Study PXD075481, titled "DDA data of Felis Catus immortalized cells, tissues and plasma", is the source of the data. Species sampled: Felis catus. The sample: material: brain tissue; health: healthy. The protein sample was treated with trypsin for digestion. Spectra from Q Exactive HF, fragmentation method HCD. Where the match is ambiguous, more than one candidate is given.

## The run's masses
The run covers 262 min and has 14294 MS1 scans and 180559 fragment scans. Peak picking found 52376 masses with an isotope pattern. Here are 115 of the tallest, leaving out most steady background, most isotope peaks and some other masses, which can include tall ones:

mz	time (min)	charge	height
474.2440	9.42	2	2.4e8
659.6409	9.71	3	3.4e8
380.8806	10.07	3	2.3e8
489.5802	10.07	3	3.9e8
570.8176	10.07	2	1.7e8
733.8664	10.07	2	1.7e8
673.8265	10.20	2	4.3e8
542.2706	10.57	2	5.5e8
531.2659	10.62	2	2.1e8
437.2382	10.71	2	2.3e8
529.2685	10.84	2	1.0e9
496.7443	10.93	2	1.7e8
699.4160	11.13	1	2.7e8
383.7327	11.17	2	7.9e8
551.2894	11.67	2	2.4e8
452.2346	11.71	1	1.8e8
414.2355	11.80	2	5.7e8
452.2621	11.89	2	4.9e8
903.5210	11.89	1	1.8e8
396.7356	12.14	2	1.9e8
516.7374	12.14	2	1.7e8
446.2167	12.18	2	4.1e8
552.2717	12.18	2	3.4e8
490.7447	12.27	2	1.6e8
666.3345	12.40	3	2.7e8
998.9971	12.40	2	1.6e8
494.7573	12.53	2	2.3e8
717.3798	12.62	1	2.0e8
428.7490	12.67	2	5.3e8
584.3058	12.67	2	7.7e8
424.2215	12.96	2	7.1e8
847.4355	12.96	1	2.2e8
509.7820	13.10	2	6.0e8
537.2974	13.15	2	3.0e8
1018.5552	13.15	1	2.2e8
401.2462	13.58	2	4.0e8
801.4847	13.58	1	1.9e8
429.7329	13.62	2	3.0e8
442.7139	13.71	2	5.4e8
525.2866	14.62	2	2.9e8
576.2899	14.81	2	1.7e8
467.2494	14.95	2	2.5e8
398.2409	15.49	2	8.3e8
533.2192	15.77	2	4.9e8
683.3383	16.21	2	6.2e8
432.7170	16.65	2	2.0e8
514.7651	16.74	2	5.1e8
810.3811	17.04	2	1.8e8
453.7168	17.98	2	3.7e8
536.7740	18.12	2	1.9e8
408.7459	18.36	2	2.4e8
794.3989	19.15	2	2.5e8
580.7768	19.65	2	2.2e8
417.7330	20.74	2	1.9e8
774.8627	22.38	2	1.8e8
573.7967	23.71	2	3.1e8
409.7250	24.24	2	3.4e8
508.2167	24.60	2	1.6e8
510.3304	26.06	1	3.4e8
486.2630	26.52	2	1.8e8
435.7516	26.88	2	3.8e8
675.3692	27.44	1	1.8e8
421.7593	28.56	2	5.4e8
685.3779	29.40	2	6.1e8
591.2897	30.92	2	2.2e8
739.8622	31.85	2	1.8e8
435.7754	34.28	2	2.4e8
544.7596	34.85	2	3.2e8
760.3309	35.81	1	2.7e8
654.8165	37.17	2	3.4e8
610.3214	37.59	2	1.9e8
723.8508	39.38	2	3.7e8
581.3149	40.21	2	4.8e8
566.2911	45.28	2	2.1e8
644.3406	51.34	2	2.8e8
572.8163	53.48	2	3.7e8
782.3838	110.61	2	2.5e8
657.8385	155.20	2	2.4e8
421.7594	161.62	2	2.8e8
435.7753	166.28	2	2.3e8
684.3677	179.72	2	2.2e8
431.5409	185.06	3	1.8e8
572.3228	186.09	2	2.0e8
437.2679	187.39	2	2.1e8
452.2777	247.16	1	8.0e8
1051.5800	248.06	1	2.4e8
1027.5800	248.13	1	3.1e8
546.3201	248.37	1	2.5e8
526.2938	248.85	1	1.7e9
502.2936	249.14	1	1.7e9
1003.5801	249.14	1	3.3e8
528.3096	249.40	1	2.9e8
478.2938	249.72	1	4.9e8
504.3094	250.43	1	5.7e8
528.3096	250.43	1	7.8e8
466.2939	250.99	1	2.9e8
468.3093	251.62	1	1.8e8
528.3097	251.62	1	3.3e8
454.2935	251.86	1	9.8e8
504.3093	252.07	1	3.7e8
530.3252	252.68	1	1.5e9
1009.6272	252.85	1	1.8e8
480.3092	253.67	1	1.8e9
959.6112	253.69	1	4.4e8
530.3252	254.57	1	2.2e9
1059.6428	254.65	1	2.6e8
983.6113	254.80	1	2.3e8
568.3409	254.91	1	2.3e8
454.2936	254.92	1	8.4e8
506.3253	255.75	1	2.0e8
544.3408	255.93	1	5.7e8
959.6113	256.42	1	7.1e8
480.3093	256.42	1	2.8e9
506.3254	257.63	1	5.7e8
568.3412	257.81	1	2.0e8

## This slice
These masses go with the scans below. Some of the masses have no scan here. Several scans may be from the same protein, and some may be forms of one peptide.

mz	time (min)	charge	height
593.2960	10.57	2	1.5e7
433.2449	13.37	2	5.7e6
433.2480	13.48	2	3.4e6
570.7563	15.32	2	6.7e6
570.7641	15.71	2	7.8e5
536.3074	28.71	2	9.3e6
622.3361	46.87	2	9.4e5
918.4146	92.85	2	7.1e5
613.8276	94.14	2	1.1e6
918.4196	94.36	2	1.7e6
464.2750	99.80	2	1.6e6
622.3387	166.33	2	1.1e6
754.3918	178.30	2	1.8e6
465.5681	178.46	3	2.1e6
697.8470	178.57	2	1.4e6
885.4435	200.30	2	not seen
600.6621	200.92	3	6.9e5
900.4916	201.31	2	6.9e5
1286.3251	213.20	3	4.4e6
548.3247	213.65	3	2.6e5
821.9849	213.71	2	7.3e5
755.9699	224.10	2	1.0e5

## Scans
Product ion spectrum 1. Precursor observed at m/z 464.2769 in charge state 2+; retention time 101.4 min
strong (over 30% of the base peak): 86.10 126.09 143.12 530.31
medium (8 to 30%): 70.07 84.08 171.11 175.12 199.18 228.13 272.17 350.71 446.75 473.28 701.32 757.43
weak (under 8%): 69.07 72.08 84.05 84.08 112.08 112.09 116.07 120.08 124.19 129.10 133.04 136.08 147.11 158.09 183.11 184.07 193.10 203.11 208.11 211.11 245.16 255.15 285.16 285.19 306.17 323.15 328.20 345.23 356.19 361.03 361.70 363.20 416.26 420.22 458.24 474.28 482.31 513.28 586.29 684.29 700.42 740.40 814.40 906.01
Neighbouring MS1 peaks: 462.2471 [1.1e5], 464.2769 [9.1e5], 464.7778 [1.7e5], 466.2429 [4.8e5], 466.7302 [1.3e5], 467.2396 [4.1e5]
Leading candidate: GLRAGGALGR - firm
From: Sulfiredoxin (SRXN1, A0ABI7Z488)
Peak annotations: Imm-L/I at 86.10, Imm-R-NH3 at 112.09, a2 at 143.12, y1-NH3 at 158.09, b2 at 171.11, y1 at 175.12, y3-NH3 at 328.20, y3 at 345.23, y4 at 416.26, y5 at 473.28, y6-NH3 at 513.28, y6 at 530.31

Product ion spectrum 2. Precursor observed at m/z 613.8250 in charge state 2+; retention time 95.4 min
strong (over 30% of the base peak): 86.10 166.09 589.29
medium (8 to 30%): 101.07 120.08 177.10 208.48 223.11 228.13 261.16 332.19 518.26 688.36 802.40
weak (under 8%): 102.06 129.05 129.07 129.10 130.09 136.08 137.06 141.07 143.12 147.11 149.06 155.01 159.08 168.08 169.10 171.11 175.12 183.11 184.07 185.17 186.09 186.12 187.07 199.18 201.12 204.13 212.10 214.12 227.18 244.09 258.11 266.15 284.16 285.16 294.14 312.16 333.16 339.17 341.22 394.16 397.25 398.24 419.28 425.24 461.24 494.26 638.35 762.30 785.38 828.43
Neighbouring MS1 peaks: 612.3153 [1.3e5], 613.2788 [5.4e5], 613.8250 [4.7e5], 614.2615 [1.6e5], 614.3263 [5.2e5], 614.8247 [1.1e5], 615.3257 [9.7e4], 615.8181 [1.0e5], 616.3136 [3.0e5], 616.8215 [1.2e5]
Leading candidate: [Gln->pyro-Glu]-QSILNVAGEAGGK - firm
From: Transporter (SLC6A17, A0ABI7YDY8)
Peak annotations: Imm-L/I at 86.10, Imm-Q at 101.07, Imm-E at 102.06, int. AG at 129.07, y1-H2O at 129.10, y1-NH3 at 130.09, int. VA-CO at 143.12, y1 at 147.11, int. GE-CO at 159.08, int. VA at 171.11, int. SI-H2O at 183.11, int. AGG at 186.09, y2-H2O at 186.12, int. GE at 187.07, int. IL-CO at 199.18, int. SI at 201.12, y2 at 204.13, int. NV at 214.12, int. IL at 227.18, int. LN at 228.13, int. AGE at 258.11, y3 at 261.16, a3 at 284.16, int. NVA at 285.16, b3-H2O at 294.14, b3 at 312.16, y4 at 332.19, int. ILN at 341.22, a4 at 397.25, b4 at 425.24, y5 at 461.24, y6 at 518.26, y7 at 589.29, b6 at 638.35, y8 at 688.36, y9-NH3 at 785.38, y9 at 802.40

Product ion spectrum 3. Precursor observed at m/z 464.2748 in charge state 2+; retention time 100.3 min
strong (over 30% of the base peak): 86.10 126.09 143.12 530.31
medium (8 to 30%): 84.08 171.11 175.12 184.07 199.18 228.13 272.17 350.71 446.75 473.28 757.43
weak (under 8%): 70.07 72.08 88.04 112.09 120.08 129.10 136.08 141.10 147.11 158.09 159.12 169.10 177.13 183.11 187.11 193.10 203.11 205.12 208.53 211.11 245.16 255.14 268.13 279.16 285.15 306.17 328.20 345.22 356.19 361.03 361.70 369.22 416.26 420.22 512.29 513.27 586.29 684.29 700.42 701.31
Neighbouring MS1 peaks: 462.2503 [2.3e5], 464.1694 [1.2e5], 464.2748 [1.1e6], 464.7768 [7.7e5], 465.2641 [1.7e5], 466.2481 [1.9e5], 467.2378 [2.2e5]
Same precursor as scan 1. The peaks in common include that scan's b2, y1, y3, y4, y5 and y6.
Leading candidate: GLRAGGALGR - firm
From: Sulfiredoxin (SRXN1, A0ABI7Z488)
Peak annotations: Imm-L/I at 86.10, Imm-R-NH3 at 112.09, a2 at 143.12, y1-NH3 at 158.09, b2 at 171.11, y1 at 175.12, y3-NH3 at 328.20, y3 at 345.22, y4 at 416.26, y5 at 473.28, b6 at 512.29, y6-NH3 at 513.27, y6 at 530.31

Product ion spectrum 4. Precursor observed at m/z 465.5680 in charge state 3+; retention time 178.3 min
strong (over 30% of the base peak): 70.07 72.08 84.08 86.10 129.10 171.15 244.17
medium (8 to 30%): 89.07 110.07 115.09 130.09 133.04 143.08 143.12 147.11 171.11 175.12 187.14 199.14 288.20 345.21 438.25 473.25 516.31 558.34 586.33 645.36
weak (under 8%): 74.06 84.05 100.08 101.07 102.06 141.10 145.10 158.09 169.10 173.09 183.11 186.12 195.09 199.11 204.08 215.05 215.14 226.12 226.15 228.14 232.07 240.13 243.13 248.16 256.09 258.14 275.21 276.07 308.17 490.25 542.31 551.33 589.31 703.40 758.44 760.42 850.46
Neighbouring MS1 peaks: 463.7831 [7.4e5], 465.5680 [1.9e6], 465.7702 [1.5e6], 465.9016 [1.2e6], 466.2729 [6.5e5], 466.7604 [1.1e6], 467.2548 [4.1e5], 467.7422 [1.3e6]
Leading candidate: VVAC[Carbamidomethyl]DGGGGALGHPK - good
From: NADH dehydrogenase [ubiquinone] iron-sulfur protein 6, mitochondrial (NDUFS6, A0ABI7VNU6)
Peak annotations: Imm-P at 70.07, Imm-V at 72.08, y1++ at 74.06, Imm-K-NH3 at 84.08, Imm-L/I at 86.10, Imm-H at 110.07, y1-H2O at 129.10, y1-NH3 at 130.09, Imm-C(cam) at 133.04, int. VA-CO at 143.12, y1 at 147.11, int. VA at 171.11, a2 at 171.15, int. GH at 195.09, b2 at 199.14, int. AC[Carbamidomethyl]-CO at 204.08, y2-H2O at 226.15, int. AC[Carbamidomethyl] at 232.07, y2 at 244.17, int. C[Carbamidomethyl]D at 276.07, int. LGH at 308.17, y4 at 438.25, y5 at 551.33, y10 at 850.46

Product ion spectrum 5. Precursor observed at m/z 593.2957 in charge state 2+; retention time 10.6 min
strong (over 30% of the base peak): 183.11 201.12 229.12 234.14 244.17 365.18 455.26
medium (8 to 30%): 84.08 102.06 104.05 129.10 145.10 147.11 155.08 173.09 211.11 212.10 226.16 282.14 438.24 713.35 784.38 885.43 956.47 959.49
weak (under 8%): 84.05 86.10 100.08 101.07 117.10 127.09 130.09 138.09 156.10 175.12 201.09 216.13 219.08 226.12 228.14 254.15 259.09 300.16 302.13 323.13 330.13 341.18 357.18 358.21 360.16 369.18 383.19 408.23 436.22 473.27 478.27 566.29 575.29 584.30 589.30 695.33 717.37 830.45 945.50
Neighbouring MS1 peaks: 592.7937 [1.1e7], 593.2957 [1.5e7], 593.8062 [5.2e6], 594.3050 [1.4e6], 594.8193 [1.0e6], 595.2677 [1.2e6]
Leading candidate: EVATAEEPNPK at M+1 - firm
From: Nucleosome assembly protein 1 like 4 (NAP1L4, A0ABI7W9H2)
Peak annotations: Imm-E-H2O at 84.05, Imm-K-NH3 at 84.08, a1 at 102.06, y1-H2O at 129.10, y1-NH3 at 130.09, int. AT-CO at 145.10, y1 at 147.11, int. AT-H2O at 155.08, int. AT at 173.09, int. AE at 201.09, a2 at 201.12, b2-H2O at 211.11, int. PN at 212.10, y2-H2O at 226.16, b2 at 229.12, y2 at 244.17, int. EE at 259.09, b3-H2O at 282.14, b3 at 300.16, int. TAE at 302.13, int. AEE at 330.13, y3-NH3 at 341.18, y6++ at 357.18, y3 at 358.21, b4-H2O at 383.19, y4-NH3 at 438.24, y4 at 455.26, y5-H2O at 566.29, y5 at 584.30, y6-H2O at 695.33, y6 at 713.35, y7 at 784.38, y8 at 885.43, y9 at 956.47

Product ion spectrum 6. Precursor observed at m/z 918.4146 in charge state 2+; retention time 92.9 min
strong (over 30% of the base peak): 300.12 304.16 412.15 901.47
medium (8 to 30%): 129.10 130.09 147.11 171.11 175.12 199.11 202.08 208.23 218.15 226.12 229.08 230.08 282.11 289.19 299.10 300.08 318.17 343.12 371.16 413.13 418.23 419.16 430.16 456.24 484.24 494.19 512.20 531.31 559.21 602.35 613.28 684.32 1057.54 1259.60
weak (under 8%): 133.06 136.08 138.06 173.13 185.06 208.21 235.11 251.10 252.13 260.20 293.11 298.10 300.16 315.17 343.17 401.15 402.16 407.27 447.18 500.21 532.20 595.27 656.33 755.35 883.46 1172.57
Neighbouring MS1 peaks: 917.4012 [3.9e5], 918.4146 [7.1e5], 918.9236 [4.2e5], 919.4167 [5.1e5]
Leading candidate: [Acetyl]-ADNSFSDGVPSDALEAAK - firm
From: Nucleosome assembly protein 1 like 4 (NAP1L4, A0ABI7W9H2)
Peak annotations: y1-H2O at 129.10, y1-NH3 at 130.09, y1 at 147.11, int. NS at 202.08, y2 at 218.15, b2 at 229.08, int. DN at 230.08, int. SF at 235.11, int. PSD-H2O at 282.11, y3 at 289.19, int. PSD at 300.12, int. DAL at 300.16, b3 at 343.12, int. PSDA at 371.16, a4 at 402.16, b4-H2O at 412.15, b4-NH3 at 413.13, y4 at 418.23, b4 at 430.16, int. PSDAL at 484.24, y5 at 531.31, b5-H2O at 559.21, y6 at 602.35, int. PSDALE at 613.28, y9-H2O at 883.46, y9 at 901.47, y11 at 1057.54, y12 at 1172.57, y13 at 1259.60

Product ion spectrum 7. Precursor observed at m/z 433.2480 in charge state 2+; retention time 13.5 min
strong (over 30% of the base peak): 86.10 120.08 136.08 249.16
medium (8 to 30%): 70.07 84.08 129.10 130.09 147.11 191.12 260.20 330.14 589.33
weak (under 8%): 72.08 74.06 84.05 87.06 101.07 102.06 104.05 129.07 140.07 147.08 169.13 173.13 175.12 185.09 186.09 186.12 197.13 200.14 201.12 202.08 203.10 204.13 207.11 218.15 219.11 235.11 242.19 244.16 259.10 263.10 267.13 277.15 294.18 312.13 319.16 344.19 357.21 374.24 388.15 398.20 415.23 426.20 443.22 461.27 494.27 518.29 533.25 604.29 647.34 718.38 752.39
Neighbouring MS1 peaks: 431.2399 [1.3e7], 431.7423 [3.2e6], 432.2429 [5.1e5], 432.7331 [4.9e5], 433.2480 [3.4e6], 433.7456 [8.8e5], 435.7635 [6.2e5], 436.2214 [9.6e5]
Leading candidate: LYAGSNIK - firm
From: Thioredoxin reductase 1, cytoplasmic (TXNRD1, A0ABI7XWG7)
Peak annotations: Imm-K-NH3 at 84.08, Imm-L/I at 86.10, Imm-N at 87.06, int. AG-CO at 101.07, int. AG at 129.07, y1-H2O at 129.10, y1-NH3 at 130.09, Imm-Y at 136.08, y1 at 147.11, int. SN at 202.08, int. YA-CO at 207.11, int. YA at 235.11, y2-H2O at 242.19, a2 at 249.16, int. GSN at 259.10, y2 at 260.20, b2 at 277.15, int. AGSN at 330.14, y3-NH3 at 357.21, y3 at 374.24, y4 at 461.27, y5 at 518.29, y6 at 589.33, y7 at 752.39

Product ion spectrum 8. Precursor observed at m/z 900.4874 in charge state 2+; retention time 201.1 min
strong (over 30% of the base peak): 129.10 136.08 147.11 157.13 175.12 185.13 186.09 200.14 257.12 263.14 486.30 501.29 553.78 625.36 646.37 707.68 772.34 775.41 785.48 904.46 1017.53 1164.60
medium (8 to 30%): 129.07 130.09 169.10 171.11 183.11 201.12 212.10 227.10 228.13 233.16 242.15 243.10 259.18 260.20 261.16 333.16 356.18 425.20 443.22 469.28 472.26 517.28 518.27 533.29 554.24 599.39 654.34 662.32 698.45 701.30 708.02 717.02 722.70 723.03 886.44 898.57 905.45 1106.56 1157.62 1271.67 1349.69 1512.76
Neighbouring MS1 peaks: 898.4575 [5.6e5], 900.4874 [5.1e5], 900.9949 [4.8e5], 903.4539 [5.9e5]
Leading candidate: IQARPNPEEALSSFLK - good
From: Dehydrogenase/reductase SDR family member 6 (BDH2, A0ABI8A0G2)
Peak annotations: y1-H2O at 129.10, y1-NH3 at 130.09, y1 at 147.11, b2 at 242.15, y2 at 260.20, b4 at 469.28, b9++ at 518.27, b10++ at 553.78, b10 at 1106.56

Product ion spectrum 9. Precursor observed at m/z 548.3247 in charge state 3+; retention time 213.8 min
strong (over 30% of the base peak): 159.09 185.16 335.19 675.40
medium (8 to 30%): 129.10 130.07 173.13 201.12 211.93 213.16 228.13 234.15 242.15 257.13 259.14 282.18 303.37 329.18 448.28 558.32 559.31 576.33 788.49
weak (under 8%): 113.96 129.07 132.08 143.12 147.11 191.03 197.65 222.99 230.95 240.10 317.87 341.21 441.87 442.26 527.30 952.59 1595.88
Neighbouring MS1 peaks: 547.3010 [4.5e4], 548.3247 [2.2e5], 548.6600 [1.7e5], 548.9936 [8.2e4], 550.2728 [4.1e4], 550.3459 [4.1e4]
Leading candidate: LVSLQQWLVQLTSK - firm
From: ATP synthase F(0) complex subunit a (MT-ATP6, P48894)
Peak annotations: y1-H2O at 129.10, y1 at 147.11, y3-H2O++ at 159.09, int. SL-CO at 173.13, a2 at 185.16, int. SL at 201.12, b2 at 213.16, int. VQ at 228.13, y2 at 234.15, int. LQ at 242.15, int. QQ at 257.13, b3-H2O at 282.18, int. SLQ at 329.18, y3 at 335.19, int. VQLT at 442.26, y4 at 448.28, y5-H2O at 558.32, y5-NH3 at 559.31, y5 at 576.33, y6 at 675.40, y7 at 788.49

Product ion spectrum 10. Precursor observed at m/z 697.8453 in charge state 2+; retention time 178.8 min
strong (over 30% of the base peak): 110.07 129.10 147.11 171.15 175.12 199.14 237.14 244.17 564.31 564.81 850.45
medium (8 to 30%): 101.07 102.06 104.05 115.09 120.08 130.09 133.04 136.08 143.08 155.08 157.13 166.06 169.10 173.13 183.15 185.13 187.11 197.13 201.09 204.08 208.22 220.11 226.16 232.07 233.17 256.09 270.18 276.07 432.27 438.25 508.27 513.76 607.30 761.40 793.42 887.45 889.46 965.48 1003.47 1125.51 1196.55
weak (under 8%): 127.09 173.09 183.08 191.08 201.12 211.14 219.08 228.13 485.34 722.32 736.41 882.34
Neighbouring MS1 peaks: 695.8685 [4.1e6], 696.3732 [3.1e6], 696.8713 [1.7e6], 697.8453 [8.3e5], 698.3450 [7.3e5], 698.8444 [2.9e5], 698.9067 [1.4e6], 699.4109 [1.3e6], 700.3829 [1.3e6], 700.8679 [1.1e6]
The same neutral mass as scan 4, in a different charge state and at about the same time. The peaks in common include that scan's b2, y1, y2, y4 and y10.
Leading candidate: VVAC[Carbamidomethyl]DGGGGALGHPK - firm
From: NADH dehydrogenase [ubiquinone] iron-sulfur protein 6, mitochondrial (NDUFS6, A0ABI7VNU6)
Peak annotations: Imm-H at 110.07, y1-H2O at 129.10, y1-NH3 at 130.09, Imm-C(cam) at 133.04, y1 at 147.11, a2 at 171.15, b2 at 199.14, y2-H2O at 226.16, y2 at 244.17, b3 at 270.18, y4 at 438.25, y8 at 736.41, y9 at 793.42, y10 at 850.45, y11 at 965.48, y12 at 1125.51, y13 at 1196.55

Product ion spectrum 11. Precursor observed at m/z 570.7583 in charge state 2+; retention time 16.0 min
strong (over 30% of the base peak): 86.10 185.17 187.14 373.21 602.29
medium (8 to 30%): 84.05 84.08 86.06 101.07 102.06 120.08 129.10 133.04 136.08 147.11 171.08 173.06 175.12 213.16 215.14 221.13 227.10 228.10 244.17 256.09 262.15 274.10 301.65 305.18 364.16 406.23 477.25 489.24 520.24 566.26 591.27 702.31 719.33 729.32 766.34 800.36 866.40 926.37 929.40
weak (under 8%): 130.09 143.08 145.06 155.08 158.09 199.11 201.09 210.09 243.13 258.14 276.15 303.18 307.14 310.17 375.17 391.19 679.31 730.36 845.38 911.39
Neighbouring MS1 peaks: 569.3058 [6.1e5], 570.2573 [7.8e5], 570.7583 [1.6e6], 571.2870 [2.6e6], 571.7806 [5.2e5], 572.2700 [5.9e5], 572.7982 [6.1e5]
Leading candidate: TLC[Carbamidomethyl]SSDLGC[Carbamidomethyl]K - firm
From: P2X purinoceptor (P2RX7, A0ABI8AJL3)
Peak annotations: Imm-K-NH3 at 84.08, Imm-L/I at 86.10, y1-H2O at 129.10, y1-NH3 at 130.09, Imm-C(cam) at 133.04, y1 at 147.11, a2 at 187.14, b2 at 215.14, y2 at 307.14, y3 at 364.16, b3 at 375.17, y4 at 477.25, y6 at 679.31, y7 at 766.34, y8 at 926.37
Probably co-isolated: VIEAYC[Carbamidomethyl]TSAK, 2+, precursor 571.28. Ions: b2 at 213.16, y3 at 305.18, y4 at 406.23, y5 at 566.26, y6 at 729.32, y7 at 800.36, y8 at 929.40

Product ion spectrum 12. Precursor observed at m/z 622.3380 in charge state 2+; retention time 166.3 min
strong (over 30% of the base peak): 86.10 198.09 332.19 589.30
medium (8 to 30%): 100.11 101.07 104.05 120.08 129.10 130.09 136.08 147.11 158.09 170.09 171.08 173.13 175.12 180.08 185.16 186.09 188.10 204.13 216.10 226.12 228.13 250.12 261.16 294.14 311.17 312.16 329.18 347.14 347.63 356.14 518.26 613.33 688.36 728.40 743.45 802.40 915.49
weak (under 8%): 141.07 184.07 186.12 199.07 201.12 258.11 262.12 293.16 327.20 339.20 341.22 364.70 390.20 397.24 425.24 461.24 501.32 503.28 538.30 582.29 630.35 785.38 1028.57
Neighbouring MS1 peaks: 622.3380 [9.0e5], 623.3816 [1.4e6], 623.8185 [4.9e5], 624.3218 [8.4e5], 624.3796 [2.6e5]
Against scan 2, the neutral mass is about 17.03 Da heavier. Recurring here: that scan's y2, y3, y4, y5, y6, y7, y8 and y9. Shifted by that mass: scan 2's b3 to 329.18.
Leading candidate: QSILNVAGEAGGK - firm
From: Transporter (SLC6A17, A0ABI7YDY8)
Peak annotations: Imm-L/I at 86.10, a1 at 101.07, y1-H2O at 129.10, y1-NH3 at 130.09, y1 at 147.11, int. SI-CO at 173.13, int. AGG at 186.09, y2-H2O at 186.12, a2 at 188.10, b2-H2O at 198.09, b2-NH3 at 199.07, int. SI at 201.12, y2 at 204.13, b2 at 216.10, int. LN at 228.13, y3 at 261.16, b3-H2O at 311.17, b3-NH3 at 312.16, int. LNV at 327.20, b3 at 329.18, y4 at 332.19, int. ILN at 341.22, b4-NH3 at 425.24, y5 at 461.24, y6 at 518.26, b5-H2O at 538.30, y7 at 589.30, p-H2O++ at 613.33, y8 at 688.36, y9-NH3 at 785.38, y9 at 802.40, y10 at 915.49, y11 at 1028.57

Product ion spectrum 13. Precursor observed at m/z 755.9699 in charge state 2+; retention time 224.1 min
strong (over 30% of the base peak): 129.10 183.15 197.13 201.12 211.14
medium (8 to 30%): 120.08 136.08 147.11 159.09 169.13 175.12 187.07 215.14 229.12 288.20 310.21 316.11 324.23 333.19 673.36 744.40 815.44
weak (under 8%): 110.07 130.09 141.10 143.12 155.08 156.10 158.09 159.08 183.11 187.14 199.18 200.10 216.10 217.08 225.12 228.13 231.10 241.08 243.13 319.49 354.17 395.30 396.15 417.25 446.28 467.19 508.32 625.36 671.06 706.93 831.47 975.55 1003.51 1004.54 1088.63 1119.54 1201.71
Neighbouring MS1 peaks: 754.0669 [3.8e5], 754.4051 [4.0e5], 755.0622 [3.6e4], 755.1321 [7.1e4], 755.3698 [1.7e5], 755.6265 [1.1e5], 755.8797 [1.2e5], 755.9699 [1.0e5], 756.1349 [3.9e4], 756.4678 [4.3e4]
Leading candidate: VPLLLTDLSLLWK - good
From: Trafficking protein particle complex 8 (TRAPPC8, A0ABI7XRT9)
Peak annotations: y1-H2O at 129.10, y1-NH3 at 130.09, y1 at 147.11, Imm-W at 159.09, a2 at 169.13, b2 at 197.13, b3 at 310.21, y2 at 333.19, y3 at 446.28, y8 at 975.55, y9 at 1088.63, y10 at 1201.71

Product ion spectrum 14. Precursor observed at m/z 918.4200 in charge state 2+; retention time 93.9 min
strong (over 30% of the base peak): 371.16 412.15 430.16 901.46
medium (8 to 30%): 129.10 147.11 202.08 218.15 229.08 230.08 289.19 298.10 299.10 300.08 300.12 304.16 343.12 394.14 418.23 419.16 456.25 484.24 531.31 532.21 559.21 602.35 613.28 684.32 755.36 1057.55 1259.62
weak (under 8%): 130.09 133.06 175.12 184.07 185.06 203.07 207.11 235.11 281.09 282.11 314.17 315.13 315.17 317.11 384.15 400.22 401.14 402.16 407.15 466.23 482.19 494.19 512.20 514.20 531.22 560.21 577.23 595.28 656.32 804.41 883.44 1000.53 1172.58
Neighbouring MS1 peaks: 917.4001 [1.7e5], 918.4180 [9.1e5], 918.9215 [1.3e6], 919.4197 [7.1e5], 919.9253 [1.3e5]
Same precursor as scan 6. Shared peaks include that scan's y3, y4, y5, y6, y9, y11, y12 and y13.
Leading candidate: [Acetyl]-ADNSFSDGVPSDALEAAK - firm
From: Nucleosome assembly protein 1 like 4 (NAP1L4, A0ABI7W9H2)
Peak annotations: y1-H2O at 129.10, y1-NH3 at 130.09, y1 at 147.11, int. NS-H2O at 184.07, int. SD-H2O at 185.06, int. NS at 202.08, int. SD at 203.07, int. SF-CO at 207.11, y2 at 218.15, b2 at 229.08, int. DN at 230.08, int. SF at 235.11, int. PSD-H2O at 282.11, y3 at 289.19, int. DNS-H2O at 299.10, int. PSD at 300.12, int. ALE at 314.17, a3 at 315.13, int. DNS at 317.11, b3 at 343.12, int. PSDA at 371.16, y4-H2O at 400.22, a4 at 402.16, int. FSDG at 407.15, b4-H2O at 412.15, y4 at 418.23, b4 at 430.16, int. PSDAL at 484.24, y5 at 531.31, b5-H2O at 559.21, b5 at 577.23, y6 at 602.35, int. PSDALE at 613.28, y8 at 804.41, y9 at 901.46, y10 at 1000.53, y11 at 1057.55, y12 at 1172.58, y13 at 1259.62

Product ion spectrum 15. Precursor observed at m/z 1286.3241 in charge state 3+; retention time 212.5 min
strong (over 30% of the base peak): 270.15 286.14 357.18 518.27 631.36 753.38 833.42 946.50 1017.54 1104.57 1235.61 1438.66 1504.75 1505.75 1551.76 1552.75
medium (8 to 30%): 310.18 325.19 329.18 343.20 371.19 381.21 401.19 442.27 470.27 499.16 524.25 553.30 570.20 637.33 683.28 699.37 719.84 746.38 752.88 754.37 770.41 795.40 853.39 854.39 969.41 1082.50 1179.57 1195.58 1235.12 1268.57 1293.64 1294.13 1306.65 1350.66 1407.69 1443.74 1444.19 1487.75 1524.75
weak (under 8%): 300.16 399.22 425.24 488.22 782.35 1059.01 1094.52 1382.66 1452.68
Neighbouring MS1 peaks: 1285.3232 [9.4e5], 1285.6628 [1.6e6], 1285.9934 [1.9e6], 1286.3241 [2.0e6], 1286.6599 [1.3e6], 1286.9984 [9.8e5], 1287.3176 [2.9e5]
Leading candidate: unknown

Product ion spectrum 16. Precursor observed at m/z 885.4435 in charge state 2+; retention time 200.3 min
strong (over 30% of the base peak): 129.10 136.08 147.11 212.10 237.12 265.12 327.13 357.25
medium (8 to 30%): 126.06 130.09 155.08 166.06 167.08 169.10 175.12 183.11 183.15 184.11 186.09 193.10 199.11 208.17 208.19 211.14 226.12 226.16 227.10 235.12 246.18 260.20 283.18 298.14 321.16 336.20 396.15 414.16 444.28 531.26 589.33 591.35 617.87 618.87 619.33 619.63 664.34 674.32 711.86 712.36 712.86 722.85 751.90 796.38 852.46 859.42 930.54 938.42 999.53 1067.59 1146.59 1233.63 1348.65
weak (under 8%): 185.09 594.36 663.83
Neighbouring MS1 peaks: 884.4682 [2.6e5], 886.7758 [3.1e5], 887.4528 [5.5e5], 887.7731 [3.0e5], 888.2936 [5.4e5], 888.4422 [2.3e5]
Leading candidate: [Gln->pyro-Glu]-QVPNDSFFNFFSPLK - firm
From: Nucleosome assembly protein 1 like 4 (NAP1L4, A0ABI7W9H2)
Peak annotations: y1-H2O at 129.10, y1-NH3 at 130.09, y1 at 147.11, a2 at 183.11, b2-H2O at 193.10, y2 at 260.20, int. PND at 327.13, y3 at 357.25, int. PNDS at 414.16, y4 at 444.28, y5 at 591.35, y12-H2O++ at 722.85, y7 at 852.46, y8 at 999.53, y9 at 1146.59, y10 at 1233.63, y11 at 1348.65

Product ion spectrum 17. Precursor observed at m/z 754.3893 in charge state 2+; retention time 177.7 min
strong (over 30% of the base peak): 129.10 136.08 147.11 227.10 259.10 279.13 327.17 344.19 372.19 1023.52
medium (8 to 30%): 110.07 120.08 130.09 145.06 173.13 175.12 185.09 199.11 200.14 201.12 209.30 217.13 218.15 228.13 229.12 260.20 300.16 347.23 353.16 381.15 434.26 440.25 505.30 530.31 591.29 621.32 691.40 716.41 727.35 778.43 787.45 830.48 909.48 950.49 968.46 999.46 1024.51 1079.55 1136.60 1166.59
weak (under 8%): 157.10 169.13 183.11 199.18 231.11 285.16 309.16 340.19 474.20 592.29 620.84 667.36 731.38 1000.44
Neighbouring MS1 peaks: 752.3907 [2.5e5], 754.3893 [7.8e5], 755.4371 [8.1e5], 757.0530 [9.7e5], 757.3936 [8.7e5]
Leading candidate: SGNIINMSSVASSLK - firm
From: Dehydrogenase/reductase SDR family member 6 (BDH2, A0ABI8A0G2)
Peak annotations: y1-H2O at 129.10, y1-NH3 at 130.09, b2 at 145.06, y1 at 147.11, a3 at 231.11, b3 at 259.10, y2 at 260.20, int. GNI at 285.16, a4 at 344.19, y3 at 347.23, b4 at 372.19, y4 at 434.26, y5 at 505.30, y7 at 691.40, y8 at 778.43, y9 at 909.48, y10 at 1023.52, y11 at 1136.60

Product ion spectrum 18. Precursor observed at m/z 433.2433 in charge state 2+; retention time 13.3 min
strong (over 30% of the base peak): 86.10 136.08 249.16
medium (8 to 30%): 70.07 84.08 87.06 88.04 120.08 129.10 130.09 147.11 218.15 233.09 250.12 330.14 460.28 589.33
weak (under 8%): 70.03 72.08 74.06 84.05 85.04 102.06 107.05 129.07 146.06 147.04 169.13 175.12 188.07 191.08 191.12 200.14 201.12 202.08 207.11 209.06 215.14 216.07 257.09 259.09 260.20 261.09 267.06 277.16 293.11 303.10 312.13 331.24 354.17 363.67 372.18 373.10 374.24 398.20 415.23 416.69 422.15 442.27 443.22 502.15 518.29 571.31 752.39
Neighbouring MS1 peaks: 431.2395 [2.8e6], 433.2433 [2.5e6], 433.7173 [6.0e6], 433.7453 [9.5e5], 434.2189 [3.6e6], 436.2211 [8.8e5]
Same precursor as scan 7 and at about the same time. Shared peaks include that scan's b2, y1, y2, y3, y5, y6 and y7.
Leading candidate: LYAGSNIK - firm
From: Thioredoxin reductase 1, cytoplasmic (TXNRD1, A0ABI7XWG7)
Peak annotations: Imm-K-NH3 at 84.08, Imm-L/I at 86.10, Imm-N at 87.06, int. AG at 129.07, y1-H2O at 129.10, y1-NH3 at 130.09, Imm-Y at 136.08, y1 at 147.11, int. SN at 202.08, a2 at 249.16, y2 at 260.20, b2 at 277.16, int. AGSN at 330.14, y3 at 374.24, y5 at 518.29, y6-H2O at 571.31, y6 at 589.33, y7 at 752.39

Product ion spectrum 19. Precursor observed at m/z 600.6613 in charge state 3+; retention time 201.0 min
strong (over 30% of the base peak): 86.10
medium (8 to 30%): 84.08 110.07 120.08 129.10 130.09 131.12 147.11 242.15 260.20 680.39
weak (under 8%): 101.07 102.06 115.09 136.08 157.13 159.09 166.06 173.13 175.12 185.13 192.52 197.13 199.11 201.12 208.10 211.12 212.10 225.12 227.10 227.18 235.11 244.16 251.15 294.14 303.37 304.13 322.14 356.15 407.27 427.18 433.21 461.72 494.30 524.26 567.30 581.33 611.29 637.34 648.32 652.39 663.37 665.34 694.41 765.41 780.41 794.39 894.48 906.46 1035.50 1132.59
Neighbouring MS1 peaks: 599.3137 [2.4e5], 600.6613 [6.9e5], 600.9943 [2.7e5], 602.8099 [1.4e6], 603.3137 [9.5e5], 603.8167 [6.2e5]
Same neutral mass as scan 8, in a different charge state and at about the same time. Shared peaks include scan 8's b2, y1 and y2.
Leading candidate: IQARPNPEEALSSFLK - firm
From: Dehydrogenase/reductase SDR family member 6 (BDH2, A0ABI8A0G2)
Peak annotations: Imm-K-NH3 at 84.08, Imm-L/I at 86.10, Imm-Q at 101.07, Imm-E at 102.06, Imm-F at 120.08, y1-H2O at 129.10, y1-NH3 at 130.09, y1 at 147.11, int. AL-CO at 157.13, int. LS-CO at 173.13, int. AL at 185.13, int. PE-CO at 199.11, int. LS at 201.12, int. PN at 212.10, b2-NH3 at 225.12, int. PE at 227.10, b2 at 242.15, y2 at 260.20, int. SSF-H2O at 304.13, int. SSF at 322.14, int. PEE at 356.15, y3 at 407.27, int. PEEA at 427.18, y4 at 494.30, y5 at 581.33, a6 at 652.39, b6 at 680.39, y6 at 694.41, y8 at 894.48

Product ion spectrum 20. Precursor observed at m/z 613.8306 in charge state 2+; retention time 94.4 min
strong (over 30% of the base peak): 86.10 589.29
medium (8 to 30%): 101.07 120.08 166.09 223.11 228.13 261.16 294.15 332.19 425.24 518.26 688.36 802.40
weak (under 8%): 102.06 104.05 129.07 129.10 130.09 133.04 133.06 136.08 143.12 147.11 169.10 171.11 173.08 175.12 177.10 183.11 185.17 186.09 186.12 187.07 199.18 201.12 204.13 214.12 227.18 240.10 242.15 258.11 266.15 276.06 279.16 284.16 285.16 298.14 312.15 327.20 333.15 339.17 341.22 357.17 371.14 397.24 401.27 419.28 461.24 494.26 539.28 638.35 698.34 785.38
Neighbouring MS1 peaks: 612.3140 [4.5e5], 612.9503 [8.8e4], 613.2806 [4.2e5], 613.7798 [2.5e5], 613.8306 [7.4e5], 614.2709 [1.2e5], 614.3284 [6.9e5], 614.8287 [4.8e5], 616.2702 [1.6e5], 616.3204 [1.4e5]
The same precursor as scan 2. Shared peaks include that scan's y2, y3, y4, y5, y6, y7, y8 and y9.
Leading candidate: [Gln->pyro-Glu]-QSILNVAGEAGGK - firm
From: Transporter (SLC6A17, A0ABI7YDY8)
Peak annotations: Imm-L/I at 86.10, Imm-Q at 101.07, Imm-E at 102.06, int. AG at 129.07, y1-H2O at 129.10, y1-NH3 at 130.09, int. VA-CO at 143.12, y1 at 147.11, int. VA at 171.11, int. SI-H2O at 183.11, int. AGG at 186.09, y2-H2O at 186.12, int. GE at 187.07, int. IL-CO at 199.18, int. SI at 201.12, y2 at 204.13, int. NV at 214.12, int. IL at 227.18, int. LN at 228.13, int. AGE-H2O at 240.10, int. AGE at 258.11, y3 at 261.16, a3 at 284.16, int. NVA at 285.16, b3-H2O at 294.15, b3 at 312.15, int. LNV at 327.20, y4 at 332.19, int. ILN at 341.22, a4 at 397.24, b4 at 425.24, y5 at 461.24, y6 at 518.26, b5 at 539.28, y7 at 589.29, b6 at 638.35, y8 at 688.36, y9-NH3 at 785.38, y9 at 802.40

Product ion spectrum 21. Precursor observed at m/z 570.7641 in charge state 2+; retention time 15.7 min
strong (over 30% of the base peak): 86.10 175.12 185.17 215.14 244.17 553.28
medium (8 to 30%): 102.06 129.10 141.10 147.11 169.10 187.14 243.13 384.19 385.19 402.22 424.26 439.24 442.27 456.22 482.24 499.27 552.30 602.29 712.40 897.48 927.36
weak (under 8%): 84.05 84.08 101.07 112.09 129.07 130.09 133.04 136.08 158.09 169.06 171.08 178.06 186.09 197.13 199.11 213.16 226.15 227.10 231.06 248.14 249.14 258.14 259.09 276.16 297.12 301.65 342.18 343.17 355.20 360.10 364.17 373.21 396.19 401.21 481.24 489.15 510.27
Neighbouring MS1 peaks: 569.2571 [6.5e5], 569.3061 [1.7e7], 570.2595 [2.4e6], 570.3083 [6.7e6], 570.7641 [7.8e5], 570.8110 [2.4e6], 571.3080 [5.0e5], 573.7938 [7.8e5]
The same precursor as scan 11 and at about the same time. Recurring here: scan 11's b2, y1 and y3.
Leading candidate: TLC[Carbamidomethyl]SSDLGC[Carbamidomethyl]K - tentative
From: P2X purinoceptor (P2RX7, A0ABI8AJL3), if the peptide is right
Peak annotations: Imm-K-NH3 at 84.08, Imm-L/I at 86.10, y1-H2O at 129.10, y1-NH3 at 130.09, Imm-C(cam) at 133.04, y1 at 147.11, a2 at 187.14, b2-H2O at 197.13, b2 at 215.14, y3 at 364.17

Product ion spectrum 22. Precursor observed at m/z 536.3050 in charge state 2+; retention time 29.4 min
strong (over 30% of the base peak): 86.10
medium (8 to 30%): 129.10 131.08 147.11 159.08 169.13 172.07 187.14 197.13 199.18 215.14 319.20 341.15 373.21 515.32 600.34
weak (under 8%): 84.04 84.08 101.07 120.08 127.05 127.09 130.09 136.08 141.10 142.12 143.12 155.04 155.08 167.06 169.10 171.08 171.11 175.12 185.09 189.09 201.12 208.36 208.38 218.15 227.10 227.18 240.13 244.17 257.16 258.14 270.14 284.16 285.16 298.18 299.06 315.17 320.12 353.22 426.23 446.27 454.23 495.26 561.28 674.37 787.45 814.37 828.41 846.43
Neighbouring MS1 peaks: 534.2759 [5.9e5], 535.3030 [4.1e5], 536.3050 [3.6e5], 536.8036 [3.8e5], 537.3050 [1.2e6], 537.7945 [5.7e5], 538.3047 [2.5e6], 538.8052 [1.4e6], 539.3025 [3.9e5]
Leading candidate: GNIIISTPEK - good
From: U5 small nuclear ribonucleoprotein 200 kDa helicase (SNRNP200, A0ABI7YFE0)
Peak annotations: Imm-E-H2O at 84.04, Imm-K-NH3 at 84.08, Imm-L/I at 86.10, y1-H2O at 129.10, y1-NH3 at 130.09, y1 at 147.11, b2-NH3 at 155.04, b2 at 172.07, a3 at 257.16, y2-H2O at 258.14, b3 at 285.16, y3 at 373.21, y5 at 561.28, y6 at 674.37, y7 at 787.45

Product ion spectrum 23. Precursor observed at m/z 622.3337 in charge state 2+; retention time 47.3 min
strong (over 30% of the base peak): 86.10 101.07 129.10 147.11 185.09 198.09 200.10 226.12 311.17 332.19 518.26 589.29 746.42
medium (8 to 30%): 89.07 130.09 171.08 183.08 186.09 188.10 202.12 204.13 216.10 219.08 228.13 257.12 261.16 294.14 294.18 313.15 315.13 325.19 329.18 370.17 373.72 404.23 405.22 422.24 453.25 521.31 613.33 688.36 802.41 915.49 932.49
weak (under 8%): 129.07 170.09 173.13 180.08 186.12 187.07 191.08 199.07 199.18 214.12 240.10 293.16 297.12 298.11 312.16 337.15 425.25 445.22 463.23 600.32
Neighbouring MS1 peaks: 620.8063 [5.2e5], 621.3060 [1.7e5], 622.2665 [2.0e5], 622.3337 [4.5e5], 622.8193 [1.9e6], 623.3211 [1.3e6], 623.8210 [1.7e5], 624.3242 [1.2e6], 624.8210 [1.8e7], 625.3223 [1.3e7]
Same precursor as scan 12, but 119 min earlier. Shared peaks include that scan's y2, y3, y4, y6, y7, y8, y9 and y10.
Leading candidate: QSILNVAGEAGGK - firm
From: Transporter (SLC6A17, A0ABI7YDY8)
Peak annotations: Imm-L/I at 86.10, a1 at 101.07, int. AG at 129.07, y1-H2O at 129.10, y1-NH3 at 130.09, y1 at 147.11, int. AGG at 186.09, y2-H2O at 186.12, int. GE at 187.07, a2 at 188.10, b2-H2O at 198.09, b2-NH3 at 199.07, y2 at 204.13, int. NV at 214.12, b2 at 216.10, int. LN at 228.13, y3 at 261.16, b3-H2O at 311.17, b3-NH3 at 312.16, int. GEAG at 315.13, b3 at 329.18, y4 at 332.19, y6 at 518.26, y7 at 589.29, p-H2O++ at 613.33, y8 at 688.36, y9 at 802.41, y10 at 915.49

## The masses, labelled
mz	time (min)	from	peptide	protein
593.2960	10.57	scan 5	EVATAEEPNPK at M+1	NAP1L4
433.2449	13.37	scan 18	LYAGSNIK	TXNRD1
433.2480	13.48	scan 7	LYAGSNIK	TXNRD1
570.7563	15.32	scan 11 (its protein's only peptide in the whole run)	TLC[Carbamidomethyl]SSDLGC[Carbamidomethyl]K	P2RX7 (rests on one peptide)
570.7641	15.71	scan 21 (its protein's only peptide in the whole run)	TLC[Carbamidomethyl]SSDLGC[Carbamidomethyl]K (uncertain)	P2RX7, if the peptide is right (rests on one peptide)
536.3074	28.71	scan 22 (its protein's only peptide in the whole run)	GNIIISTPEK	SNRNP200 (rests on one peptide)
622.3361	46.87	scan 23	QSILNVAGEAGGK	SLC6A17
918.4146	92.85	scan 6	[Acetyl]-ADNSFSDGVPSDALEAAK	NAP1L4
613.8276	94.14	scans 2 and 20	[Gln->pyro-Glu]-QSILNVAGEAGGK	SLC6A17
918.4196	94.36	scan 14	[Acetyl]-ADNSFSDGVPSDALEAAK	NAP1L4
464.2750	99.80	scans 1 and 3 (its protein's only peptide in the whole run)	GLRAGGALGR	SRXN1 (rests on one peptide)
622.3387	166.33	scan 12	QSILNVAGEAGGK	SLC6A17
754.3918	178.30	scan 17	SGNIINMSSVASSLK	BDH2
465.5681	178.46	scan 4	VVAC[Carbamidomethyl]DGGGGALGHPK	NDUFS6
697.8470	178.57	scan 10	VVAC[Carbamidomethyl]DGGGGALGHPK	NDUFS6
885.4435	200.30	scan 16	[Gln->pyro-Glu]-QVPNDSFFNFFSPLK	NAP1L4
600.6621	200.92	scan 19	IQARPNPEEALSSFLK	BDH2
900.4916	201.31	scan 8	IQARPNPEEALSSFLK	BDH2
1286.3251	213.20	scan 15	not assigned	-
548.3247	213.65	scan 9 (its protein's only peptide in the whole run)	LVSLQQWLVQLTSK	MT-ATP6 (rests on one peptide)
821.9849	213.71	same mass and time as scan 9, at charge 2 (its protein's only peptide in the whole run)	LVSLQQWLVQLTSK	MT-ATP6 (rests on one peptide)
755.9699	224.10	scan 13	VPLLLTDLSLLWK	TRAPPC8

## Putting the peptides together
- Scans 5, 6, 14 and 16: 3 peptides of Nucleosome assembly protein 1 like 4 (NAP1L4, A0ABI7W9H2). These scans cover residues 2-19, 147-157 and 283-297 of its 415 residues.
- Scans 8, 17 and 19: 2 peptides of Dehydrogenase/reductase SDR family member 6 (BDH2, A0ABI8A0G2). These scans cover residues 126-140 and 190-205 of its 242 residues.